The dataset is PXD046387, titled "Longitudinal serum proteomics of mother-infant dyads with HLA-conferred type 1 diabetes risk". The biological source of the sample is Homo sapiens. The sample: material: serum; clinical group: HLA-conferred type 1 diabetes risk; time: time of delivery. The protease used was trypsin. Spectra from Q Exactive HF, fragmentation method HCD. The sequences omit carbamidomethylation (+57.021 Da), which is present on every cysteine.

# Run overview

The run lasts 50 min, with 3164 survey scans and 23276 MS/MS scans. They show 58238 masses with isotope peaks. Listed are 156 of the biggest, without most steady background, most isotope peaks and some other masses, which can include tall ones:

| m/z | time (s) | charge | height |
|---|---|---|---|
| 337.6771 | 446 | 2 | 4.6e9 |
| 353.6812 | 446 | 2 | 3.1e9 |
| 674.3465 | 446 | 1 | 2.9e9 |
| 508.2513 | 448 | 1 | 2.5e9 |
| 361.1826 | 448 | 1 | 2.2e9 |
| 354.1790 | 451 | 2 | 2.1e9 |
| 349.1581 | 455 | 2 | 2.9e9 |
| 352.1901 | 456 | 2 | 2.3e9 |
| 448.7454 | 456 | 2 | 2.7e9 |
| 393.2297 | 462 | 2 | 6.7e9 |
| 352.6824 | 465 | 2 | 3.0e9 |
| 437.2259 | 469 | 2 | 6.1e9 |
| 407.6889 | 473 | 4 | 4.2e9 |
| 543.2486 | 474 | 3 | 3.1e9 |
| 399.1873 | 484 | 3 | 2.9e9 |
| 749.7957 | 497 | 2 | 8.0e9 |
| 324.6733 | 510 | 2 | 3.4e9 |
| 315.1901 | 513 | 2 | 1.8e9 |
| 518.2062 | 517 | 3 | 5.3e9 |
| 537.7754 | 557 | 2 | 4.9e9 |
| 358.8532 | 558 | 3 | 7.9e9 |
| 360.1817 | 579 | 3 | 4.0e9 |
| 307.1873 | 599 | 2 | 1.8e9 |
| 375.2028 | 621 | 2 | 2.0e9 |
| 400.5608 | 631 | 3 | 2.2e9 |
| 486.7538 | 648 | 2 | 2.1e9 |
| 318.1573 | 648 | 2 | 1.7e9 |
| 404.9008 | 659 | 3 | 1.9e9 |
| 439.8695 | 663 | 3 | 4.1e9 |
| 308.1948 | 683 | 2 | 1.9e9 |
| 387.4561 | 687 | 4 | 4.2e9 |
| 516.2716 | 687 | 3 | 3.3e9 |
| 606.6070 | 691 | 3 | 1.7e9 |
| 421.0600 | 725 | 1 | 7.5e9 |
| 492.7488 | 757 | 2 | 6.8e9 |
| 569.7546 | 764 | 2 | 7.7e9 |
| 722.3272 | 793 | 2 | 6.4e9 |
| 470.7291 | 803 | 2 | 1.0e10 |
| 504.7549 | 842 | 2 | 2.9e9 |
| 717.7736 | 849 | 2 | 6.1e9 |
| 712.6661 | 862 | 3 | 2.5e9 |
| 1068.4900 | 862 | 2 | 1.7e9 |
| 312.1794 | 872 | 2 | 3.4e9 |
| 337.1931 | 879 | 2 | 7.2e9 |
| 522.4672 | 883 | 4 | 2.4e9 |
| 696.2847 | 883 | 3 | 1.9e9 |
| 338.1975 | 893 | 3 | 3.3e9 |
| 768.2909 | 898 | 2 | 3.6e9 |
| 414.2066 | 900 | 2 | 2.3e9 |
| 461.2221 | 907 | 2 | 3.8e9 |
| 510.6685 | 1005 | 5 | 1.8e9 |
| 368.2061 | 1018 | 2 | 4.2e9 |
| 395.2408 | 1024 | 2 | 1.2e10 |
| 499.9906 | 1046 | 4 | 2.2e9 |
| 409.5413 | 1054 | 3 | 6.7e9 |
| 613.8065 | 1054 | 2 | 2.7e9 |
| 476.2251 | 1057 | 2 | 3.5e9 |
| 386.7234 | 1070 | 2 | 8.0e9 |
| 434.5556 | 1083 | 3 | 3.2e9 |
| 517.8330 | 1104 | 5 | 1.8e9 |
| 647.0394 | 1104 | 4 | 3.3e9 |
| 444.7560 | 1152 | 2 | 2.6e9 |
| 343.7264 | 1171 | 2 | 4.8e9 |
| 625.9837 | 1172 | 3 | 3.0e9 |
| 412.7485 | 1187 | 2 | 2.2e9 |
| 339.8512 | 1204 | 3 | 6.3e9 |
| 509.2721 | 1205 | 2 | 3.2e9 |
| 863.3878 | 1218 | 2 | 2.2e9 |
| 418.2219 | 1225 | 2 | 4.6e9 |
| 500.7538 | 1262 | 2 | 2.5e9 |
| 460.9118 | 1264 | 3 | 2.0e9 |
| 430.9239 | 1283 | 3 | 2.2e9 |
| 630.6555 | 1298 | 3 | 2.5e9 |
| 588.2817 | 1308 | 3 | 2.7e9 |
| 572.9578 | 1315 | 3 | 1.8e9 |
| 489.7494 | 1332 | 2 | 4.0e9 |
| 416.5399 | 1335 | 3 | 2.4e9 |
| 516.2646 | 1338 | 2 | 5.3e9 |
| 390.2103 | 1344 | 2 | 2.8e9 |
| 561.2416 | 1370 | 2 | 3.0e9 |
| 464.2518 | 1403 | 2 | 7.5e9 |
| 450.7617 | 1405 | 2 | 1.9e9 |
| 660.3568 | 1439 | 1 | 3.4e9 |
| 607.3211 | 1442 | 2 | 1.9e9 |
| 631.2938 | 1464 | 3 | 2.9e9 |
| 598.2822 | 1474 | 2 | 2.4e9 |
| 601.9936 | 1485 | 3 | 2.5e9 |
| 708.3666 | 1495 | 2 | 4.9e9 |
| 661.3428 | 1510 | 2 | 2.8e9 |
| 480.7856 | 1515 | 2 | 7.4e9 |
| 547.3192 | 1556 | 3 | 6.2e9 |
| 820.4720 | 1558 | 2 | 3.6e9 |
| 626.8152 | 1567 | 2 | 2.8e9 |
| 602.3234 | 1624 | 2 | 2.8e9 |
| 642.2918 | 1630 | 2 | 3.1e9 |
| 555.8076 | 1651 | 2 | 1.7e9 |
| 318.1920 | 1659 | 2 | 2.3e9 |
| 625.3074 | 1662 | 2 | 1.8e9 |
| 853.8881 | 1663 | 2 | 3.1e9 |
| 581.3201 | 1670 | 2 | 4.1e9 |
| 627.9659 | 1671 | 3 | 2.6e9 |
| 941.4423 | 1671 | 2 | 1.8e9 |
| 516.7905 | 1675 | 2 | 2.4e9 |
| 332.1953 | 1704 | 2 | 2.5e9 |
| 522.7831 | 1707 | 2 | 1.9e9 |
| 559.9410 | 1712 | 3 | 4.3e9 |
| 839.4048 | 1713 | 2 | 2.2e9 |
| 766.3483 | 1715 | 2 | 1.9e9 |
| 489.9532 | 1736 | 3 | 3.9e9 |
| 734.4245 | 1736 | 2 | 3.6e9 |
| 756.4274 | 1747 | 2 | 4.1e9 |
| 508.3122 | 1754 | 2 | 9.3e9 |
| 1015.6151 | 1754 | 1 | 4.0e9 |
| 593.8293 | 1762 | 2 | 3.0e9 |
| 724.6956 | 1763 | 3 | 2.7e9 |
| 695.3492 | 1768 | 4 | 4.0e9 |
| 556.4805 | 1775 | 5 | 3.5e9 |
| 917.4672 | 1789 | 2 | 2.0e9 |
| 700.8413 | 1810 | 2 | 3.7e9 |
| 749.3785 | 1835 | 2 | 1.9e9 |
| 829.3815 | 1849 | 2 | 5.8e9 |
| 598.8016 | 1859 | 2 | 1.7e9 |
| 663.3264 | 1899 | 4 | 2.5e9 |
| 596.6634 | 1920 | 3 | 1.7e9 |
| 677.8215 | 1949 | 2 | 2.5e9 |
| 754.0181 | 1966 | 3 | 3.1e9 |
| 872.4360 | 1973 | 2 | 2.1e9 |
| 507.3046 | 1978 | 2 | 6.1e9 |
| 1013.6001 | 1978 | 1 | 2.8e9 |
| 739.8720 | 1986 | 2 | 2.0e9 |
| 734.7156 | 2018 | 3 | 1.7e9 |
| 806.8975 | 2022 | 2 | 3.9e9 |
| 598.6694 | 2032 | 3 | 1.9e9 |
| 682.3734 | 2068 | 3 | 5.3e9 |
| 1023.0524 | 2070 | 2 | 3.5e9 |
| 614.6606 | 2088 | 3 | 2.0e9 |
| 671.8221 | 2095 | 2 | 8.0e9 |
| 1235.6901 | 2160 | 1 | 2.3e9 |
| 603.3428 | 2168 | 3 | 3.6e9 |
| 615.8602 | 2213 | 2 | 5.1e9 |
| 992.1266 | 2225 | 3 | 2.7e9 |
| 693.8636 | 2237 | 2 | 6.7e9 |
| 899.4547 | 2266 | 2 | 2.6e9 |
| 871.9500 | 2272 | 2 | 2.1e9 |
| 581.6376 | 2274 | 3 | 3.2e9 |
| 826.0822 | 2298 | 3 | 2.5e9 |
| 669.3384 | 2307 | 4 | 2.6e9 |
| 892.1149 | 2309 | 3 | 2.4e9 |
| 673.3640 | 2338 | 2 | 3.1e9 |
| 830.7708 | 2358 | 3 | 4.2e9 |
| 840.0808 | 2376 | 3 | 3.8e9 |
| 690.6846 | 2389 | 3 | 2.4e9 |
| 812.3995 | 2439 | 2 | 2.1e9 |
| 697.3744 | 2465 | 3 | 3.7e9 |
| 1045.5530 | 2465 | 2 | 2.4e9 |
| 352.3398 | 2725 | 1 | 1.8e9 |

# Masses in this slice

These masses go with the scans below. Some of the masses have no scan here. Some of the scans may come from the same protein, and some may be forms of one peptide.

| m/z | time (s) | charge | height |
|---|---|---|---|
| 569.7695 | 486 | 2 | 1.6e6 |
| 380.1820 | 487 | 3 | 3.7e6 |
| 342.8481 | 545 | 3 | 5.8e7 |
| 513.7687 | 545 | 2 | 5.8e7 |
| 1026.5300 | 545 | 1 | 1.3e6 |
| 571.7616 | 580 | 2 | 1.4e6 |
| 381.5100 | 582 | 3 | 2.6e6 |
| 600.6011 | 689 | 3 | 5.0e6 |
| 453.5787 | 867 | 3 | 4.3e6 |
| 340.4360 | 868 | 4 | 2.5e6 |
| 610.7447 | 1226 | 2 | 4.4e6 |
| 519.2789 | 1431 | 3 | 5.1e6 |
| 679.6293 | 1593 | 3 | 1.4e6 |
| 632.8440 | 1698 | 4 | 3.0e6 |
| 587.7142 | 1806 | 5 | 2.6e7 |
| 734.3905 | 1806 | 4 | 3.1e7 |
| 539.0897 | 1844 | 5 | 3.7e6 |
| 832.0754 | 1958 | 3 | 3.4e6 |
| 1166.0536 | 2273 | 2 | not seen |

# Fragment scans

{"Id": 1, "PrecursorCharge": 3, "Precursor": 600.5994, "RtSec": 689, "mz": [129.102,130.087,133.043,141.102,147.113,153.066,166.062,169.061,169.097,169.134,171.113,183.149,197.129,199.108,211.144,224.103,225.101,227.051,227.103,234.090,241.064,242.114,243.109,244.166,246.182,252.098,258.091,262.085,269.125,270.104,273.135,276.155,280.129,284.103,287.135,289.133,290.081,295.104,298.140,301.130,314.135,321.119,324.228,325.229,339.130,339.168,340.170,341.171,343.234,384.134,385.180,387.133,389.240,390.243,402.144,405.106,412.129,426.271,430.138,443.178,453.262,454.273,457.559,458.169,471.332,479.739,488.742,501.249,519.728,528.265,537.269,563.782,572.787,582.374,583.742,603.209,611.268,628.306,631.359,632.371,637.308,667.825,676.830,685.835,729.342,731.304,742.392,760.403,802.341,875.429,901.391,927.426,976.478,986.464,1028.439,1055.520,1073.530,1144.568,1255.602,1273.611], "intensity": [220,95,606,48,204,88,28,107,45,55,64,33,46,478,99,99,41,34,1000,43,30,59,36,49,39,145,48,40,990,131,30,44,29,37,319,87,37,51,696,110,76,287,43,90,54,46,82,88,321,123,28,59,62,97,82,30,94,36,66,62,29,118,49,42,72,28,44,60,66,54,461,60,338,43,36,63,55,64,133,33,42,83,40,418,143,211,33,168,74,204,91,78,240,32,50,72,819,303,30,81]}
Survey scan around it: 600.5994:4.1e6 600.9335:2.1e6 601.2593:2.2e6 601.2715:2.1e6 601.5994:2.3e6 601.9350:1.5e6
Sequence: unidentified

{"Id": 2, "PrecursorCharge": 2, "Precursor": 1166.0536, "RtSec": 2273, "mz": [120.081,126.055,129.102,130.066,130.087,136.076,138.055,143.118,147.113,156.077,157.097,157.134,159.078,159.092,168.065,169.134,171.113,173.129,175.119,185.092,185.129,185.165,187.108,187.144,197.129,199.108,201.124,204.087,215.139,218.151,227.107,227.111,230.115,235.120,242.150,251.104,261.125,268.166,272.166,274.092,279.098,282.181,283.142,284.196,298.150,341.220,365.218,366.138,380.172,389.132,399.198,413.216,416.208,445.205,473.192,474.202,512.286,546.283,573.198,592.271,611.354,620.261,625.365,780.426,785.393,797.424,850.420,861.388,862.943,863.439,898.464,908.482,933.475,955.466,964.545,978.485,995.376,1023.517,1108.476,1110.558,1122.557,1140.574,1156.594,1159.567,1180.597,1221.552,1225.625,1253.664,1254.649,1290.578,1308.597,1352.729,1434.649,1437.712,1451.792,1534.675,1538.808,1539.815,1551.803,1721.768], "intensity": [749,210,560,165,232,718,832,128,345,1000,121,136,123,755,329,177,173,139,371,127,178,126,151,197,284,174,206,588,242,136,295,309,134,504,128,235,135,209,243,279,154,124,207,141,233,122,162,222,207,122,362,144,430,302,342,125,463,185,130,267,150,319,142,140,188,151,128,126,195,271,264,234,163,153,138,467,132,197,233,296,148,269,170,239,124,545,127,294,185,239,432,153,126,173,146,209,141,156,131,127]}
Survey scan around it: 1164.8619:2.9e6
Sequence: FGMHFCGGTLISPEWVLTAAH
Estimated confidence: secure, 99%
Source protein: Plasminogen (PLG, P00747)
Ion assignments: y1+ (156.077), y2+ (227.111), y3+ (298.150), y4+ (399.198), y5+ (512.286), y6+ (611.354), y7+ (797.424), y9+ (1023.517), y10+ (1110.558), y15+ (1551.803), b4+ (473.192), b5+ (620.261), b9+ (995.376), b10+ (1108.476), b11+ (1221.552), b12+ (1308.597), b14+ (1534.675), b12-H2O+ (1290.578), a5+ (592.271), imm. F (120.081), imm. W (159.092)

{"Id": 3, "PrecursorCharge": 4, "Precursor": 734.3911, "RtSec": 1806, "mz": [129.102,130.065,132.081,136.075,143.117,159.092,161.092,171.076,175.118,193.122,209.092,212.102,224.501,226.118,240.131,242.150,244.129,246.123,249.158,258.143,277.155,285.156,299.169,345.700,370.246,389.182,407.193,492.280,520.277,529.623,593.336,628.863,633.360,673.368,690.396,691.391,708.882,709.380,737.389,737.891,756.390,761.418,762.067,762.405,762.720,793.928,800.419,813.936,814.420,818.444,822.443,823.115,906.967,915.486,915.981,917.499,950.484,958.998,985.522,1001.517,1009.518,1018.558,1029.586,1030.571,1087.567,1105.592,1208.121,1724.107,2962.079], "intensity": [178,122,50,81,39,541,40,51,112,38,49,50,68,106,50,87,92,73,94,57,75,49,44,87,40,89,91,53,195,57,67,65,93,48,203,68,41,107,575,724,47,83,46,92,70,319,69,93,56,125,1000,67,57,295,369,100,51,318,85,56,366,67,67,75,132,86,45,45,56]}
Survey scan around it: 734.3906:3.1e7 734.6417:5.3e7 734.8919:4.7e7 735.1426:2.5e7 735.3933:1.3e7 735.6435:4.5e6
Sequence: DKYILQGVTSWGLGCARPNKPGVYVR
Estimated confidence: secure, 99%
Source protein: Plasminogen (PLG, P00747)
Ion assignments: y1+ (175.118), y5+ (593.336), y6+ (690.396), y6++ (345.700), y9+ (1029.586), y11++ (628.863), y12++ (708.882), y13++ (737.389), y14++ (793.928), y14+++ (529.623), y15++ (822.443), y16++ (915.486), y17++ (958.998), y18++ (1009.518), y20++ (1087.567), y22++ (1208.121), b2+ (244.129), b3+ (407.193), b4+ (520.277), b5+ (633.360), b6+ (761.418), b7+ (818.444), b8+ (917.499), b9+ (1018.558), b10+ (1105.592), b22+++ (800.419), y6-NH3+ (673.368), y15-NH3++ (813.936), y16-NH3++ (906.967), y17-NH3++ (950.484), b2-H2O+ (226.118), b3-H2O+ (389.182), b9-NH3+ (1001.517), a4+ (492.280), internal PN (212.102), internal LQ (242.150), internal YI-CO (249.158), internal GVT (258.143), internal YI (277.155), internal QGV (285.156), internal LQG (299.169), imm. Y (136.075), imm. W (159.092), y13++ M+1 (737.891), y16++ M+1 (915.981)

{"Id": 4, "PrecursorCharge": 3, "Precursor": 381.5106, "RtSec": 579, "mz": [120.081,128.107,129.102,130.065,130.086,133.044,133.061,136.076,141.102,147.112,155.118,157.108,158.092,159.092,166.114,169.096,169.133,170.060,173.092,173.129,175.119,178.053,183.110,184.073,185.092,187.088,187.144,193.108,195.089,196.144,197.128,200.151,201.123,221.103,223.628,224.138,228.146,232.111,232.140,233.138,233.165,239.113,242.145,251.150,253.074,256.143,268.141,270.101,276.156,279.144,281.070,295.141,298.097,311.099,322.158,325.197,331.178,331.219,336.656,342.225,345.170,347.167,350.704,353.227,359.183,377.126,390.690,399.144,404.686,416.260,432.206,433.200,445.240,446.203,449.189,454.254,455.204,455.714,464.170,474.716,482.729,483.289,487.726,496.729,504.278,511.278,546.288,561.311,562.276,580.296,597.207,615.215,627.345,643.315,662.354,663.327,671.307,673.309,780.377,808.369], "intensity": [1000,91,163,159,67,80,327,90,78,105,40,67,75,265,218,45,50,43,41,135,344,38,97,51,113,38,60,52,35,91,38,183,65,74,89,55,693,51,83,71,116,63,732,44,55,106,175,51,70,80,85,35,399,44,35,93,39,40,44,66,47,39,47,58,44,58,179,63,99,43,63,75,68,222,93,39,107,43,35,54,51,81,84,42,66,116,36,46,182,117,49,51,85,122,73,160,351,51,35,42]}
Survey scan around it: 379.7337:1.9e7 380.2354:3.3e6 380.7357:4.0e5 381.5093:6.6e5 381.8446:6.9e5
Sequence: RAPWCHTTN
Estimated confidence: secure, 99%
Source protein: Plasminogen (PLG, P00747)
Ion assignments: y1+ (133.061), b2+ (228.146), b3+ (325.197), b4+ (511.278), b4++ (256.143), b5+ (671.307), b6+ (808.369), b6++ (404.686), y5-NH3+ (615.215), y7-H2O++ (449.189), b7-H2O++ (446.203), b8-H2O++ (496.729), a2+ (200.151), a5+ (643.315), a6+ (780.377), internal CHT (399.144), imm. C(cam) (133.044), imm. W (159.092)

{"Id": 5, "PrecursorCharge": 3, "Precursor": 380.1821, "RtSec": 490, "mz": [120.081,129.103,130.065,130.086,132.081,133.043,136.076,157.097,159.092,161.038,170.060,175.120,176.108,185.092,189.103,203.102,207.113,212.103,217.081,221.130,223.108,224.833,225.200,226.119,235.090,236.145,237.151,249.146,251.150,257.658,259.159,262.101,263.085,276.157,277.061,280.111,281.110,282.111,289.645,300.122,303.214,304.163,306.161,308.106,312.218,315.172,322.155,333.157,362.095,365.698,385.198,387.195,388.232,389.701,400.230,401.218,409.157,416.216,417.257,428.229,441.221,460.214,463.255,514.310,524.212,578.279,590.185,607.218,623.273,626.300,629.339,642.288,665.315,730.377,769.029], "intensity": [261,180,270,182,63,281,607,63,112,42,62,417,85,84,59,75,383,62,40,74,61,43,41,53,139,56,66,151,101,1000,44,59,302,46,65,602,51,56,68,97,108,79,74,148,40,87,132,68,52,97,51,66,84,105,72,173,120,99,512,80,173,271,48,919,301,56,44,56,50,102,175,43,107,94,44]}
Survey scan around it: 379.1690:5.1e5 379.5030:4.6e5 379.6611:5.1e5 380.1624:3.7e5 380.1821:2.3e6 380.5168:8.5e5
Sequence: CFTTDPNKR
Estimated confidence: secure, 99%
Source protein: Plasminogen (PLG, P00747)
Ion assignments: y1+ (175.120), y2+ (303.214), y3+ (417.257), y4+ (514.310), y4++ (257.658), y5+ (629.339), y5++ (315.172), y6+ (730.377), y6++ (365.698), y7++ (416.216), b2+ (308.106), b3+ (409.157), y3-NH3+ (400.230), y4-NH3++ (249.146), y5-H2O++ (306.161), b5-H2O+ (607.218), a1+ (133.043), a2+ (280.111), internal TT-H2O (185.092), internal TT (203.102), internal PN (212.103), internal TD (217.081), imm. F (120.081)

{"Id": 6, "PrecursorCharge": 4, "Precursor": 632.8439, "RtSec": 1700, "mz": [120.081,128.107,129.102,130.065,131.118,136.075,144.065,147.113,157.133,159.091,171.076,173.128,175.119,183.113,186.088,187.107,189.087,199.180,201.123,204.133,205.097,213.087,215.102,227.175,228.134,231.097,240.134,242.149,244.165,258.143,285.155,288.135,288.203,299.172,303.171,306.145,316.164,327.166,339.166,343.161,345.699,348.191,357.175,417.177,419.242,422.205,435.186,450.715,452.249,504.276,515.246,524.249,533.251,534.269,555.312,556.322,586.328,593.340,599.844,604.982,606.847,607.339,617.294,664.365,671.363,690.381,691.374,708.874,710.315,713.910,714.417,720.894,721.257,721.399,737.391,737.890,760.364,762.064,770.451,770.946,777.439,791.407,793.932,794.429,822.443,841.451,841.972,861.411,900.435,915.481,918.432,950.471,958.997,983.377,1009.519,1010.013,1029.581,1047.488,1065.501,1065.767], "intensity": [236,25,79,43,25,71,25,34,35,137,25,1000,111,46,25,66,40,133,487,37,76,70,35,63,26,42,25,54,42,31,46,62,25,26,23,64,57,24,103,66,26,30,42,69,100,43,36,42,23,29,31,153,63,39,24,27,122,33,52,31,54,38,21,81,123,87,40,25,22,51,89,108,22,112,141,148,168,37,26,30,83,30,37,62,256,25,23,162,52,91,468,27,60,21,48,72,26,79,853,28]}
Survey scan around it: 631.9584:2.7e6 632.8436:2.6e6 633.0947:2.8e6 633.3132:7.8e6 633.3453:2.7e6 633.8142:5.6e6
Relative to scan 3, the neutral mass is about 406.19 Da lighter. The peaks in common include scan 3's y9+, y12++, y13++, y14++, y15++, y16++, y17++ and y18++. Shifted by that mass: scan 3's b5+ to 227.175 (b2+ here).
Sequence: ILQGVTSWGLGCARPNKPGVYVR
Estimated confidence: secure, 99%
Source protein: Plasminogen (PLG, P00747)
Ion assignments: y1+ (175.119), y5+ (593.340), y6++ (345.699), y9+ (1029.581), y12++ (708.874), y13++ (737.391), y14++ (793.932), y15++ (822.443), y16++ (915.481), y17++ (958.997), y18++ (1009.519), b2+ (227.175), y3-H2O+ (419.242), a2+ (199.180), imm. Y (136.075), imm. W (159.091), y13++ M+1 (737.890), y14++ M+1 (794.429), y18++ M+1 (1010.013)

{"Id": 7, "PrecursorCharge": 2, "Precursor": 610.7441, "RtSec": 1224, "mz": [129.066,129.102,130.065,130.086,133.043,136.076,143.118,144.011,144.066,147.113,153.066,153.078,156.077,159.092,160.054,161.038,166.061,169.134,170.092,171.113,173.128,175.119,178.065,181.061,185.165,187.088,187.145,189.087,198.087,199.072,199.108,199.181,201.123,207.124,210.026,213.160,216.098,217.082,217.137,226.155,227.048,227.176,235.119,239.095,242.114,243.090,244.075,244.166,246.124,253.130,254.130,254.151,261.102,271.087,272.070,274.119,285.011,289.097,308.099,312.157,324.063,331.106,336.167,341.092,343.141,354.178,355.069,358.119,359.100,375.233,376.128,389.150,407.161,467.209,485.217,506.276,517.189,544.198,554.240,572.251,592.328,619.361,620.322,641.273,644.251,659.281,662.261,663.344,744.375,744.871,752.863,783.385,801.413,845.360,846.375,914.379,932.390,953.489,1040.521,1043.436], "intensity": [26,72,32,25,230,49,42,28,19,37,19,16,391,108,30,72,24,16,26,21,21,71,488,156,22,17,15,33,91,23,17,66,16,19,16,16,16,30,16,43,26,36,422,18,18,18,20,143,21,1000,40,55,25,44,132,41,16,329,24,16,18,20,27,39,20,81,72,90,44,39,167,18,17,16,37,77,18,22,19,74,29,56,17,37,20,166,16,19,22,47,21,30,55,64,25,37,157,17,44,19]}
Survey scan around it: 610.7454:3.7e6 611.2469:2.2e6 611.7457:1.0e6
Sequence: CQSWSSMTPH
Estimated confidence: secure, 99%
Source protein: Plasminogen (PLG, P00747) (or a close relative)
Ion assignments: y1+ (156.077), y2+ (253.130), y3+ (354.178), y4+ (485.217), y5+ (572.251), y6+ (659.281), y7+ (845.360), y8+ (932.390), b2+ (289.097), b3+ (376.128), y2-H2O+ (235.119), y3-H2O+ (336.167), y4-H2O+ (467.209), y5-H2O+ (554.240), y6-H2O+ (641.273), y8-H2O+ (914.379), b2-H2O+ (271.087), b2-NH3+ (272.070), b3-H2O+ (358.119), b3-NH3+ (359.100), b4-H2O+ (544.198), a1+ (133.043), a2+ (261.102), internal TP-CO (171.113), internal QS-H2O (198.087), internal TP (199.108), internal QS (216.098), internal SW-CO (246.124), internal SW (274.119), internal SSMT (407.161), imm. W (159.092)

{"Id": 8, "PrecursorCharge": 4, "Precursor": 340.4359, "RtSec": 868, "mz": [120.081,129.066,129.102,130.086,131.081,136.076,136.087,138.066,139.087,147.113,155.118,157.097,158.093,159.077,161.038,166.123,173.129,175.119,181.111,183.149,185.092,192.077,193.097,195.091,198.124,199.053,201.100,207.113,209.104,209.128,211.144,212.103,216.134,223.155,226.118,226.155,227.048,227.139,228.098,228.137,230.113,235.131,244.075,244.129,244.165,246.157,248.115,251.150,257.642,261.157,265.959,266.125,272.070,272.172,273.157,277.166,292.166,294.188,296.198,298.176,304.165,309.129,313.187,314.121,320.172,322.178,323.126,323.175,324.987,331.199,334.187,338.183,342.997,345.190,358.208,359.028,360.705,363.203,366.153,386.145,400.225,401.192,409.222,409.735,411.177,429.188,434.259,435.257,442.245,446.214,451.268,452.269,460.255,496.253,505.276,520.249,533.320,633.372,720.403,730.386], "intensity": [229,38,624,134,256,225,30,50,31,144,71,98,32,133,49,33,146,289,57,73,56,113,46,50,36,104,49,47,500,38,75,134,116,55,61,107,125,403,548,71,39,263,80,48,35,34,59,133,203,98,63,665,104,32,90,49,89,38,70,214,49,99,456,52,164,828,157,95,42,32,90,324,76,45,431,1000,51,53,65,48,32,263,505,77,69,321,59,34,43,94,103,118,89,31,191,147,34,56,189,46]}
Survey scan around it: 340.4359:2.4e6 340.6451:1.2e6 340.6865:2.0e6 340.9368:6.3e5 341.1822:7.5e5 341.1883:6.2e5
Sequence: AHGYIPSKFPNK
Estimated confidence: secure, 99%
Source protein: Plasminogen (PLG, P00747)
Ion assignments: y1+ (147.113), y2+ (261.157), y2++ (131.081), y3+ (358.208), y4+ (505.276), y5+ (633.372), y6+ (720.403), y6++ (360.705), y7+++ (273.157), b2+ (209.104), b3+ (266.125), b4+ (429.188), y1-H2O+ (129.102), y1-NH3+ (130.086), y2-NH3+ (244.129), y7-H2O++ (400.225), b3-H2O+ (248.115), b4-H2O+ (411.177), a2+ (181.111), a4+ (401.192), internal IPS (298.176), internal PSK (313.187), internal SKF-H2O (345.190), internal SKF (363.203), internal PSKF (460.255), imm. F (120.081), imm. Y (136.076)

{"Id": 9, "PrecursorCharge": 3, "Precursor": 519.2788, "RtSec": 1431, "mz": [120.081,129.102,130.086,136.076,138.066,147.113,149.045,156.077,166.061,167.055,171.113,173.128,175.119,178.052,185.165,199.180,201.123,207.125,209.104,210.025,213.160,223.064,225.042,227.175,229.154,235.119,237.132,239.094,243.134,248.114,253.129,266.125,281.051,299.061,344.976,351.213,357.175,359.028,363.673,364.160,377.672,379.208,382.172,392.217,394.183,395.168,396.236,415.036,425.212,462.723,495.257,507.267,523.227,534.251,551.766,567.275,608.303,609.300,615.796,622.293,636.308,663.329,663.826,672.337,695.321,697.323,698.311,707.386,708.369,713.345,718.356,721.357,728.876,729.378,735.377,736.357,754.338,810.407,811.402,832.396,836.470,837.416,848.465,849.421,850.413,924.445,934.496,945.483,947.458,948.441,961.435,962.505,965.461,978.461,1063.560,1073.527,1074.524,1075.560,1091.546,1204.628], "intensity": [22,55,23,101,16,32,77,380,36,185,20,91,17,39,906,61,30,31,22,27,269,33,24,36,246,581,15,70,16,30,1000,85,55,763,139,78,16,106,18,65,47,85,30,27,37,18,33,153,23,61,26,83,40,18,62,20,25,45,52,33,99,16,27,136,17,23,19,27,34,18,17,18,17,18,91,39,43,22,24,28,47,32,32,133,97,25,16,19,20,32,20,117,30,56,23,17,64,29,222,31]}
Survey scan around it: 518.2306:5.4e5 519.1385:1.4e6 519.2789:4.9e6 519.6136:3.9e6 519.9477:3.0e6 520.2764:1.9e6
Sequence: VILGAHQEVNLEPH
Estimated confidence: secure, 99%
Source protein: Plasminogen (PLG, P00747)
Ion assignments: y1+ (156.077), y2+ (253.129), y3+ (382.172), y4+ (495.257), y5+ (609.300), y6+ (708.369), y7+ (837.416), y8+ (965.461), y9++ (551.766), y11++ (615.796), y12++ (672.337), y13++ (728.876), b2+ (213.160), b8+ (848.465), y1-H2O+ (138.066), y2-H2O+ (235.119), y3-H2O+ (364.160), y8-H2O+ (947.458), y8-NH3+ (948.441), y12-H2O++ (663.329), y12-NH3++ (663.826), b7-H2O++ (351.213), a2+ (185.165), internal GAH (266.125), internal QEV (357.175), internal LGAH (379.208), internal GAHQ (394.183), internal HQE (395.168), y13++ M+1 (729.378)

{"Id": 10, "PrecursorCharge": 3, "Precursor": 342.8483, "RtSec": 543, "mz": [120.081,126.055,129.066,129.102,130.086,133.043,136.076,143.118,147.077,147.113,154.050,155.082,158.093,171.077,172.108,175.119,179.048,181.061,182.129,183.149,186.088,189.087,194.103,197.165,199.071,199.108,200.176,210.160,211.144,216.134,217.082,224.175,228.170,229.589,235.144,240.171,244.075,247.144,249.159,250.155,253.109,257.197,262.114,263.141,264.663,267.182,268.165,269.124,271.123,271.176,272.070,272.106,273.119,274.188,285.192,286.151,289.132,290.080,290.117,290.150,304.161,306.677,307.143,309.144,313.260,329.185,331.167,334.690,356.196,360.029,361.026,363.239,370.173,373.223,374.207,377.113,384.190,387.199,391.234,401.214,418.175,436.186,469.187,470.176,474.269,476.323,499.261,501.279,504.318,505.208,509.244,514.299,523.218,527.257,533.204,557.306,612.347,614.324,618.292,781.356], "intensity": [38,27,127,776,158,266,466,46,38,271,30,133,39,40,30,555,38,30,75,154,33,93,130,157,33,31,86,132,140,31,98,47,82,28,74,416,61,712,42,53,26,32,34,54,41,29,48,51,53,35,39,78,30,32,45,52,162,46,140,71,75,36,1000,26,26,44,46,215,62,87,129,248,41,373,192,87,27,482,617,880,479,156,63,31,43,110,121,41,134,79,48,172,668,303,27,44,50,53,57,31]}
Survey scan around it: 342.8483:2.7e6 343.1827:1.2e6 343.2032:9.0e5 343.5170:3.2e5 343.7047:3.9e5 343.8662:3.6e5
Sequence: KVYLSECK
Estimated confidence: secure, 99%
Source protein: Plasminogen (PLG, P00747)
Ion assignments: y1+ (147.113), y2+ (307.143), y3+ (436.186), y4+ (523.218), y4++ (262.114), b2+ (228.170), b3+ (391.234), b4+ (504.318), y1-H2O+ (129.102), y1-NH3+ (130.086), y2-H2O+ (289.132), y2-NH3+ (290.117), y3-H2O+ (418.175), y4-H2O+ (505.208), y4-H2O++ (253.109), y5-H2O+ (618.292), y6-H2O+ (781.356), b2-H2O+ (210.160), b2-NH3+ (211.144), b3-H2O+ (373.223), b3-NH3+ (374.207), a2+ (200.176), a3+ (363.239), a4+ (476.323), internal SEC (377.113), imm. C(cam) (133.043), imm. Y (136.076)

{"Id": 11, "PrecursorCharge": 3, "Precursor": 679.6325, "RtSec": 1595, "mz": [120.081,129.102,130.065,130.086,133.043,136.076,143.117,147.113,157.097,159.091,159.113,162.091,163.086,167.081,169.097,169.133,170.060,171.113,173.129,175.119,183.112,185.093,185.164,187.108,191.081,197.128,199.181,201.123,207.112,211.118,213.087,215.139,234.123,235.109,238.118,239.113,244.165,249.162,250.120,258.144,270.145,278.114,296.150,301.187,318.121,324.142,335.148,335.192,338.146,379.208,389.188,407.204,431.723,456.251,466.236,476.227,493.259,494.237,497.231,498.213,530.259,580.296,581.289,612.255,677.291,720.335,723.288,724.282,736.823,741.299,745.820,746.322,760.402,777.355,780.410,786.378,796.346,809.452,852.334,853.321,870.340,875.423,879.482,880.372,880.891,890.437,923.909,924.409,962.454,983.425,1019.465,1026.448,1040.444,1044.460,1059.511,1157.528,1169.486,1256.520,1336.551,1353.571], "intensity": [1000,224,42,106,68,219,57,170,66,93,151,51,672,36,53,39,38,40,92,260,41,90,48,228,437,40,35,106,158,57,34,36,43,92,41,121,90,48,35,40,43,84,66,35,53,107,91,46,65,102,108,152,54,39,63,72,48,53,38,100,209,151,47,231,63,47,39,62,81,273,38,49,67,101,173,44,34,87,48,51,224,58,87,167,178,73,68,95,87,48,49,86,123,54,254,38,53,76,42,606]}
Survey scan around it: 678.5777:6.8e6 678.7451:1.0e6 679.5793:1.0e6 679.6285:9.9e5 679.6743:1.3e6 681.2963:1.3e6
Sequence: [+43.0058]-FSPATHPSEGLEENYCR
Estimated confidence: probable, 90%
Source protein: Plasminogen (PLG, P00747)
Ion assignments: y1+ (175.119), y2+ (335.148), y3+ (498.213), y4+ (612.255), y5+ (741.299), y6+ (870.340), y7+ (983.425), y8+ (1040.444), y9+ (1169.486), y10+ (1256.520), y11+ (1353.571), y11++ (677.291), y12++ (745.820), y13++ (796.346), y16++ (923.909), b1+ (191.081), b2+ (278.114), y2-NH3+ (318.121), y5-H2O+ (723.288), y6-H2O+ (852.334), y6-NH3+ (853.321), y11-NH3+ (1336.551), a1+ (163.086), a2+ (250.120), internal GL-CO (143.117), internal SP-CO (157.097), internal SP-H2O (167.081), internal PA (169.097), internal GL (171.113), internal SP (185.093), internal TH-CO (211.118), internal TH (239.113), internal PAT (270.145), internal PATH (407.204), imm. F (120.081), imm. C(cam) (133.043), imm. Y (136.076), y12++ M+1 (746.322), y16++ M+1 (924.409)

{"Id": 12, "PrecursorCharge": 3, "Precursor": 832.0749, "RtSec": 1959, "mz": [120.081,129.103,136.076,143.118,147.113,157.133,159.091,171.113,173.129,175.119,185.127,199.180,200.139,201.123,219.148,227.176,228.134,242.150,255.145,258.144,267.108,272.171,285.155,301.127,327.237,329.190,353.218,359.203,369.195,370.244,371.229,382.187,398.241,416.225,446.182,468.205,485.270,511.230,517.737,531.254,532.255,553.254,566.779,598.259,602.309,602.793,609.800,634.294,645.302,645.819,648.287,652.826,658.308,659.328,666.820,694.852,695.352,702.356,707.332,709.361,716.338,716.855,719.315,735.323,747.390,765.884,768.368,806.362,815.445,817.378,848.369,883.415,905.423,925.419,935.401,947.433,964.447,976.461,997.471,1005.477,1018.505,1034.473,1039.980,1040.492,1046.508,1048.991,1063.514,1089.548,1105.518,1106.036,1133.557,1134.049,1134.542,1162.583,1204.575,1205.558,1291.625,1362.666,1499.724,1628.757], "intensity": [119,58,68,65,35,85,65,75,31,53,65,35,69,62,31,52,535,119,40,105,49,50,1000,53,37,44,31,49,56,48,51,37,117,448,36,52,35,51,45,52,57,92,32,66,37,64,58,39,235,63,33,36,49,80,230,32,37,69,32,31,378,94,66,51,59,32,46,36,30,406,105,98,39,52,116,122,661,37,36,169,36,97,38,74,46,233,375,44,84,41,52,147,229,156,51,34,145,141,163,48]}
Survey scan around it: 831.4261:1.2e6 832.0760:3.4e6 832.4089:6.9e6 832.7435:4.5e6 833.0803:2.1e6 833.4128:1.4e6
Sequence: [+43.0058]-ALGISPFHEHAEVVFTANDSGPR
Estimated confidence: probable, 85%
Source protein: Transthyretin (TTR, P02766)
Ion assignments: y1+ (175.119), y2+ (272.171), y3+ (329.190), y4+ (416.225), y5+ (531.254), y6+ (645.302), y7+ (716.338), y8+ (817.378), y9+ (964.447), y10+ (1063.514), y10++ (532.255), y11+ (1162.583), y12+ (1291.625), y13+ (1362.666), y14+ (1499.724), y15+ (1628.757), y16++ (883.415), y18++ (1005.477), y19++ (1048.991), y20++ (1105.518), y21++ (1134.049), b2+ (228.134), b3+ (285.155), b4+ (398.241), b5+ (485.270), b10++ (566.779), b12++ (666.820), b14++ (765.884), y2-NH3+ (255.145), y9-NH3+ (947.433), y15-NH3++ (806.362), y19-NH3++ (1040.492), a2+ (200.139), a4+ (370.244), internal LG-CO (143.118), internal LG (171.113), internal IS-CO (173.129), internal IS (201.123), internal GIS (258.144), internal HE (267.108), internal LGIS (371.229), internal PFH (382.187), internal PFHE (511.230), internal PFHEH (648.287), imm. F (120.081), y21++ M+1 (1134.542)

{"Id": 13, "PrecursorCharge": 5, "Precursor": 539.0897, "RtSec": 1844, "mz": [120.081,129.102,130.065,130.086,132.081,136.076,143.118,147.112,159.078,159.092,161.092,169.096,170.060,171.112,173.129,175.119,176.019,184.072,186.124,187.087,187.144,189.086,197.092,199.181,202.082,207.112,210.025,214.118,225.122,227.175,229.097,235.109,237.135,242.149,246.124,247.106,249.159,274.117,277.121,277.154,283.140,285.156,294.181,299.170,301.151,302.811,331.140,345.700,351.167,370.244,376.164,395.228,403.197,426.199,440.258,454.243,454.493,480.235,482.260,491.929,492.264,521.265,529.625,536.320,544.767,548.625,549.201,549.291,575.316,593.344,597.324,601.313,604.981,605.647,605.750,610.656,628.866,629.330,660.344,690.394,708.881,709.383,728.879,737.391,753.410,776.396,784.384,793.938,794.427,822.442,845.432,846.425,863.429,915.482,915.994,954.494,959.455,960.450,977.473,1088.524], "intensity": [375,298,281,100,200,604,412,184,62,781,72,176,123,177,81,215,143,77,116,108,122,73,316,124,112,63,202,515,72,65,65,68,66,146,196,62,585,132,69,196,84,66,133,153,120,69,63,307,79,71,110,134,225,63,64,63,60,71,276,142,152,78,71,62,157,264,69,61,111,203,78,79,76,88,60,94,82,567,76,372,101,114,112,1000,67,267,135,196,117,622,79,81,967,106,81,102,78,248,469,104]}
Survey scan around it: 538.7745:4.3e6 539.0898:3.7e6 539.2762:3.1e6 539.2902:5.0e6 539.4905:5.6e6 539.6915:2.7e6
Compared with scan 6, this peptide measures about 163.07 Da heavier. Shared peaks include scan 6's y1+, y5+, y6++, y12++, y13++, y14++, y15++ and y16++.
Sequence: YILQGVTSWGLGCARPNKPGVYVR
Estimated confidence: secure, 99%
Source protein: Plasminogen (PLG, P00747)
Ion assignments: y1+ (175.119), y4+ (536.320), y5+ (593.344), y6+ (690.394), y6++ (345.700), y11++ (628.866), y12++ (708.881), y13++ (737.391), y13+++ (491.929), y14++ (793.938), y14+++ (529.625), y15++ (822.442), y15+++ (548.625), y16++ (915.482), y16+++ (610.656), b2+ (277.154), b5+ (575.316), y13-NH3++ (728.879), b8-NH3+ (845.432), a2+ (249.159), internal QGV (285.156), internal LQG (299.170), internal SWG (331.140), imm. Y (136.076), imm. W (159.092), y13+++ M+1 (492.264), y12++ M+1 (709.383)

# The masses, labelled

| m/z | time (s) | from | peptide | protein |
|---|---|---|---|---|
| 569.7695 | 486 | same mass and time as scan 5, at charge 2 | CFTTDPNKR | PLG |
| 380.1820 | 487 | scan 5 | CFTTDPNKR | PLG |
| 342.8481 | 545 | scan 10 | KVYLSECK | PLG |
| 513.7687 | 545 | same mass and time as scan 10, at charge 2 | KVYLSECK | PLG |
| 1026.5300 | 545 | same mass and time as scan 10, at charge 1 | KVYLSECK | PLG |
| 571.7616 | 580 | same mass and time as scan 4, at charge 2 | RAPWCHTTN | PLG |
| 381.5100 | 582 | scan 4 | RAPWCHTTN | PLG |
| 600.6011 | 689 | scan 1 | unlabelled | - |
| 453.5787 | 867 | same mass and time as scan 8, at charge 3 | AHGYIPSKFPNK | PLG |
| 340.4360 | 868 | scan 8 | AHGYIPSKFPNK | PLG |
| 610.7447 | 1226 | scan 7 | CQSWSSMTPH | PLG (or a close relative) |
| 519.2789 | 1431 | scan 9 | VILGAHQEVNLEPH | PLG |
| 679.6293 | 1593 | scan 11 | [+43.0058]-FSPATHPSEGLEENYCR | PLG |
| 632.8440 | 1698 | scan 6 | ILQGVTSWGLGCARPNKPGVYVR | PLG |
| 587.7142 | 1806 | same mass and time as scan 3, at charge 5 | DKYILQGVTSWGLGCARPNKPGVYVR | PLG |
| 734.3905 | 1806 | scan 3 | DKYILQGVTSWGLGCARPNKPGVYVR | PLG |
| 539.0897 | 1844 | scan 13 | YILQGVTSWGLGCARPNKPGVYVR | PLG |
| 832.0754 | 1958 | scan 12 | [+43.0058]-ALGISPFHEHAEVVFTANDSGPR | TTR |
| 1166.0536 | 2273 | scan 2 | FGMHFCGGTLISPEWVLTAAH | PLG |

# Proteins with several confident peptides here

- Scans 2, 3, 4, 5, 6, 7, 8, 9, 10, 11 and 13: 11 peptides of Plasminogen (PLG, P00747). These scans cover residues 97-104, 137-153, 216-227, 245-253, 331-339, 398-407, 602-622, 635-648 and 770-795 of its 810 residues. 1 of the peptides could also come from a close relative.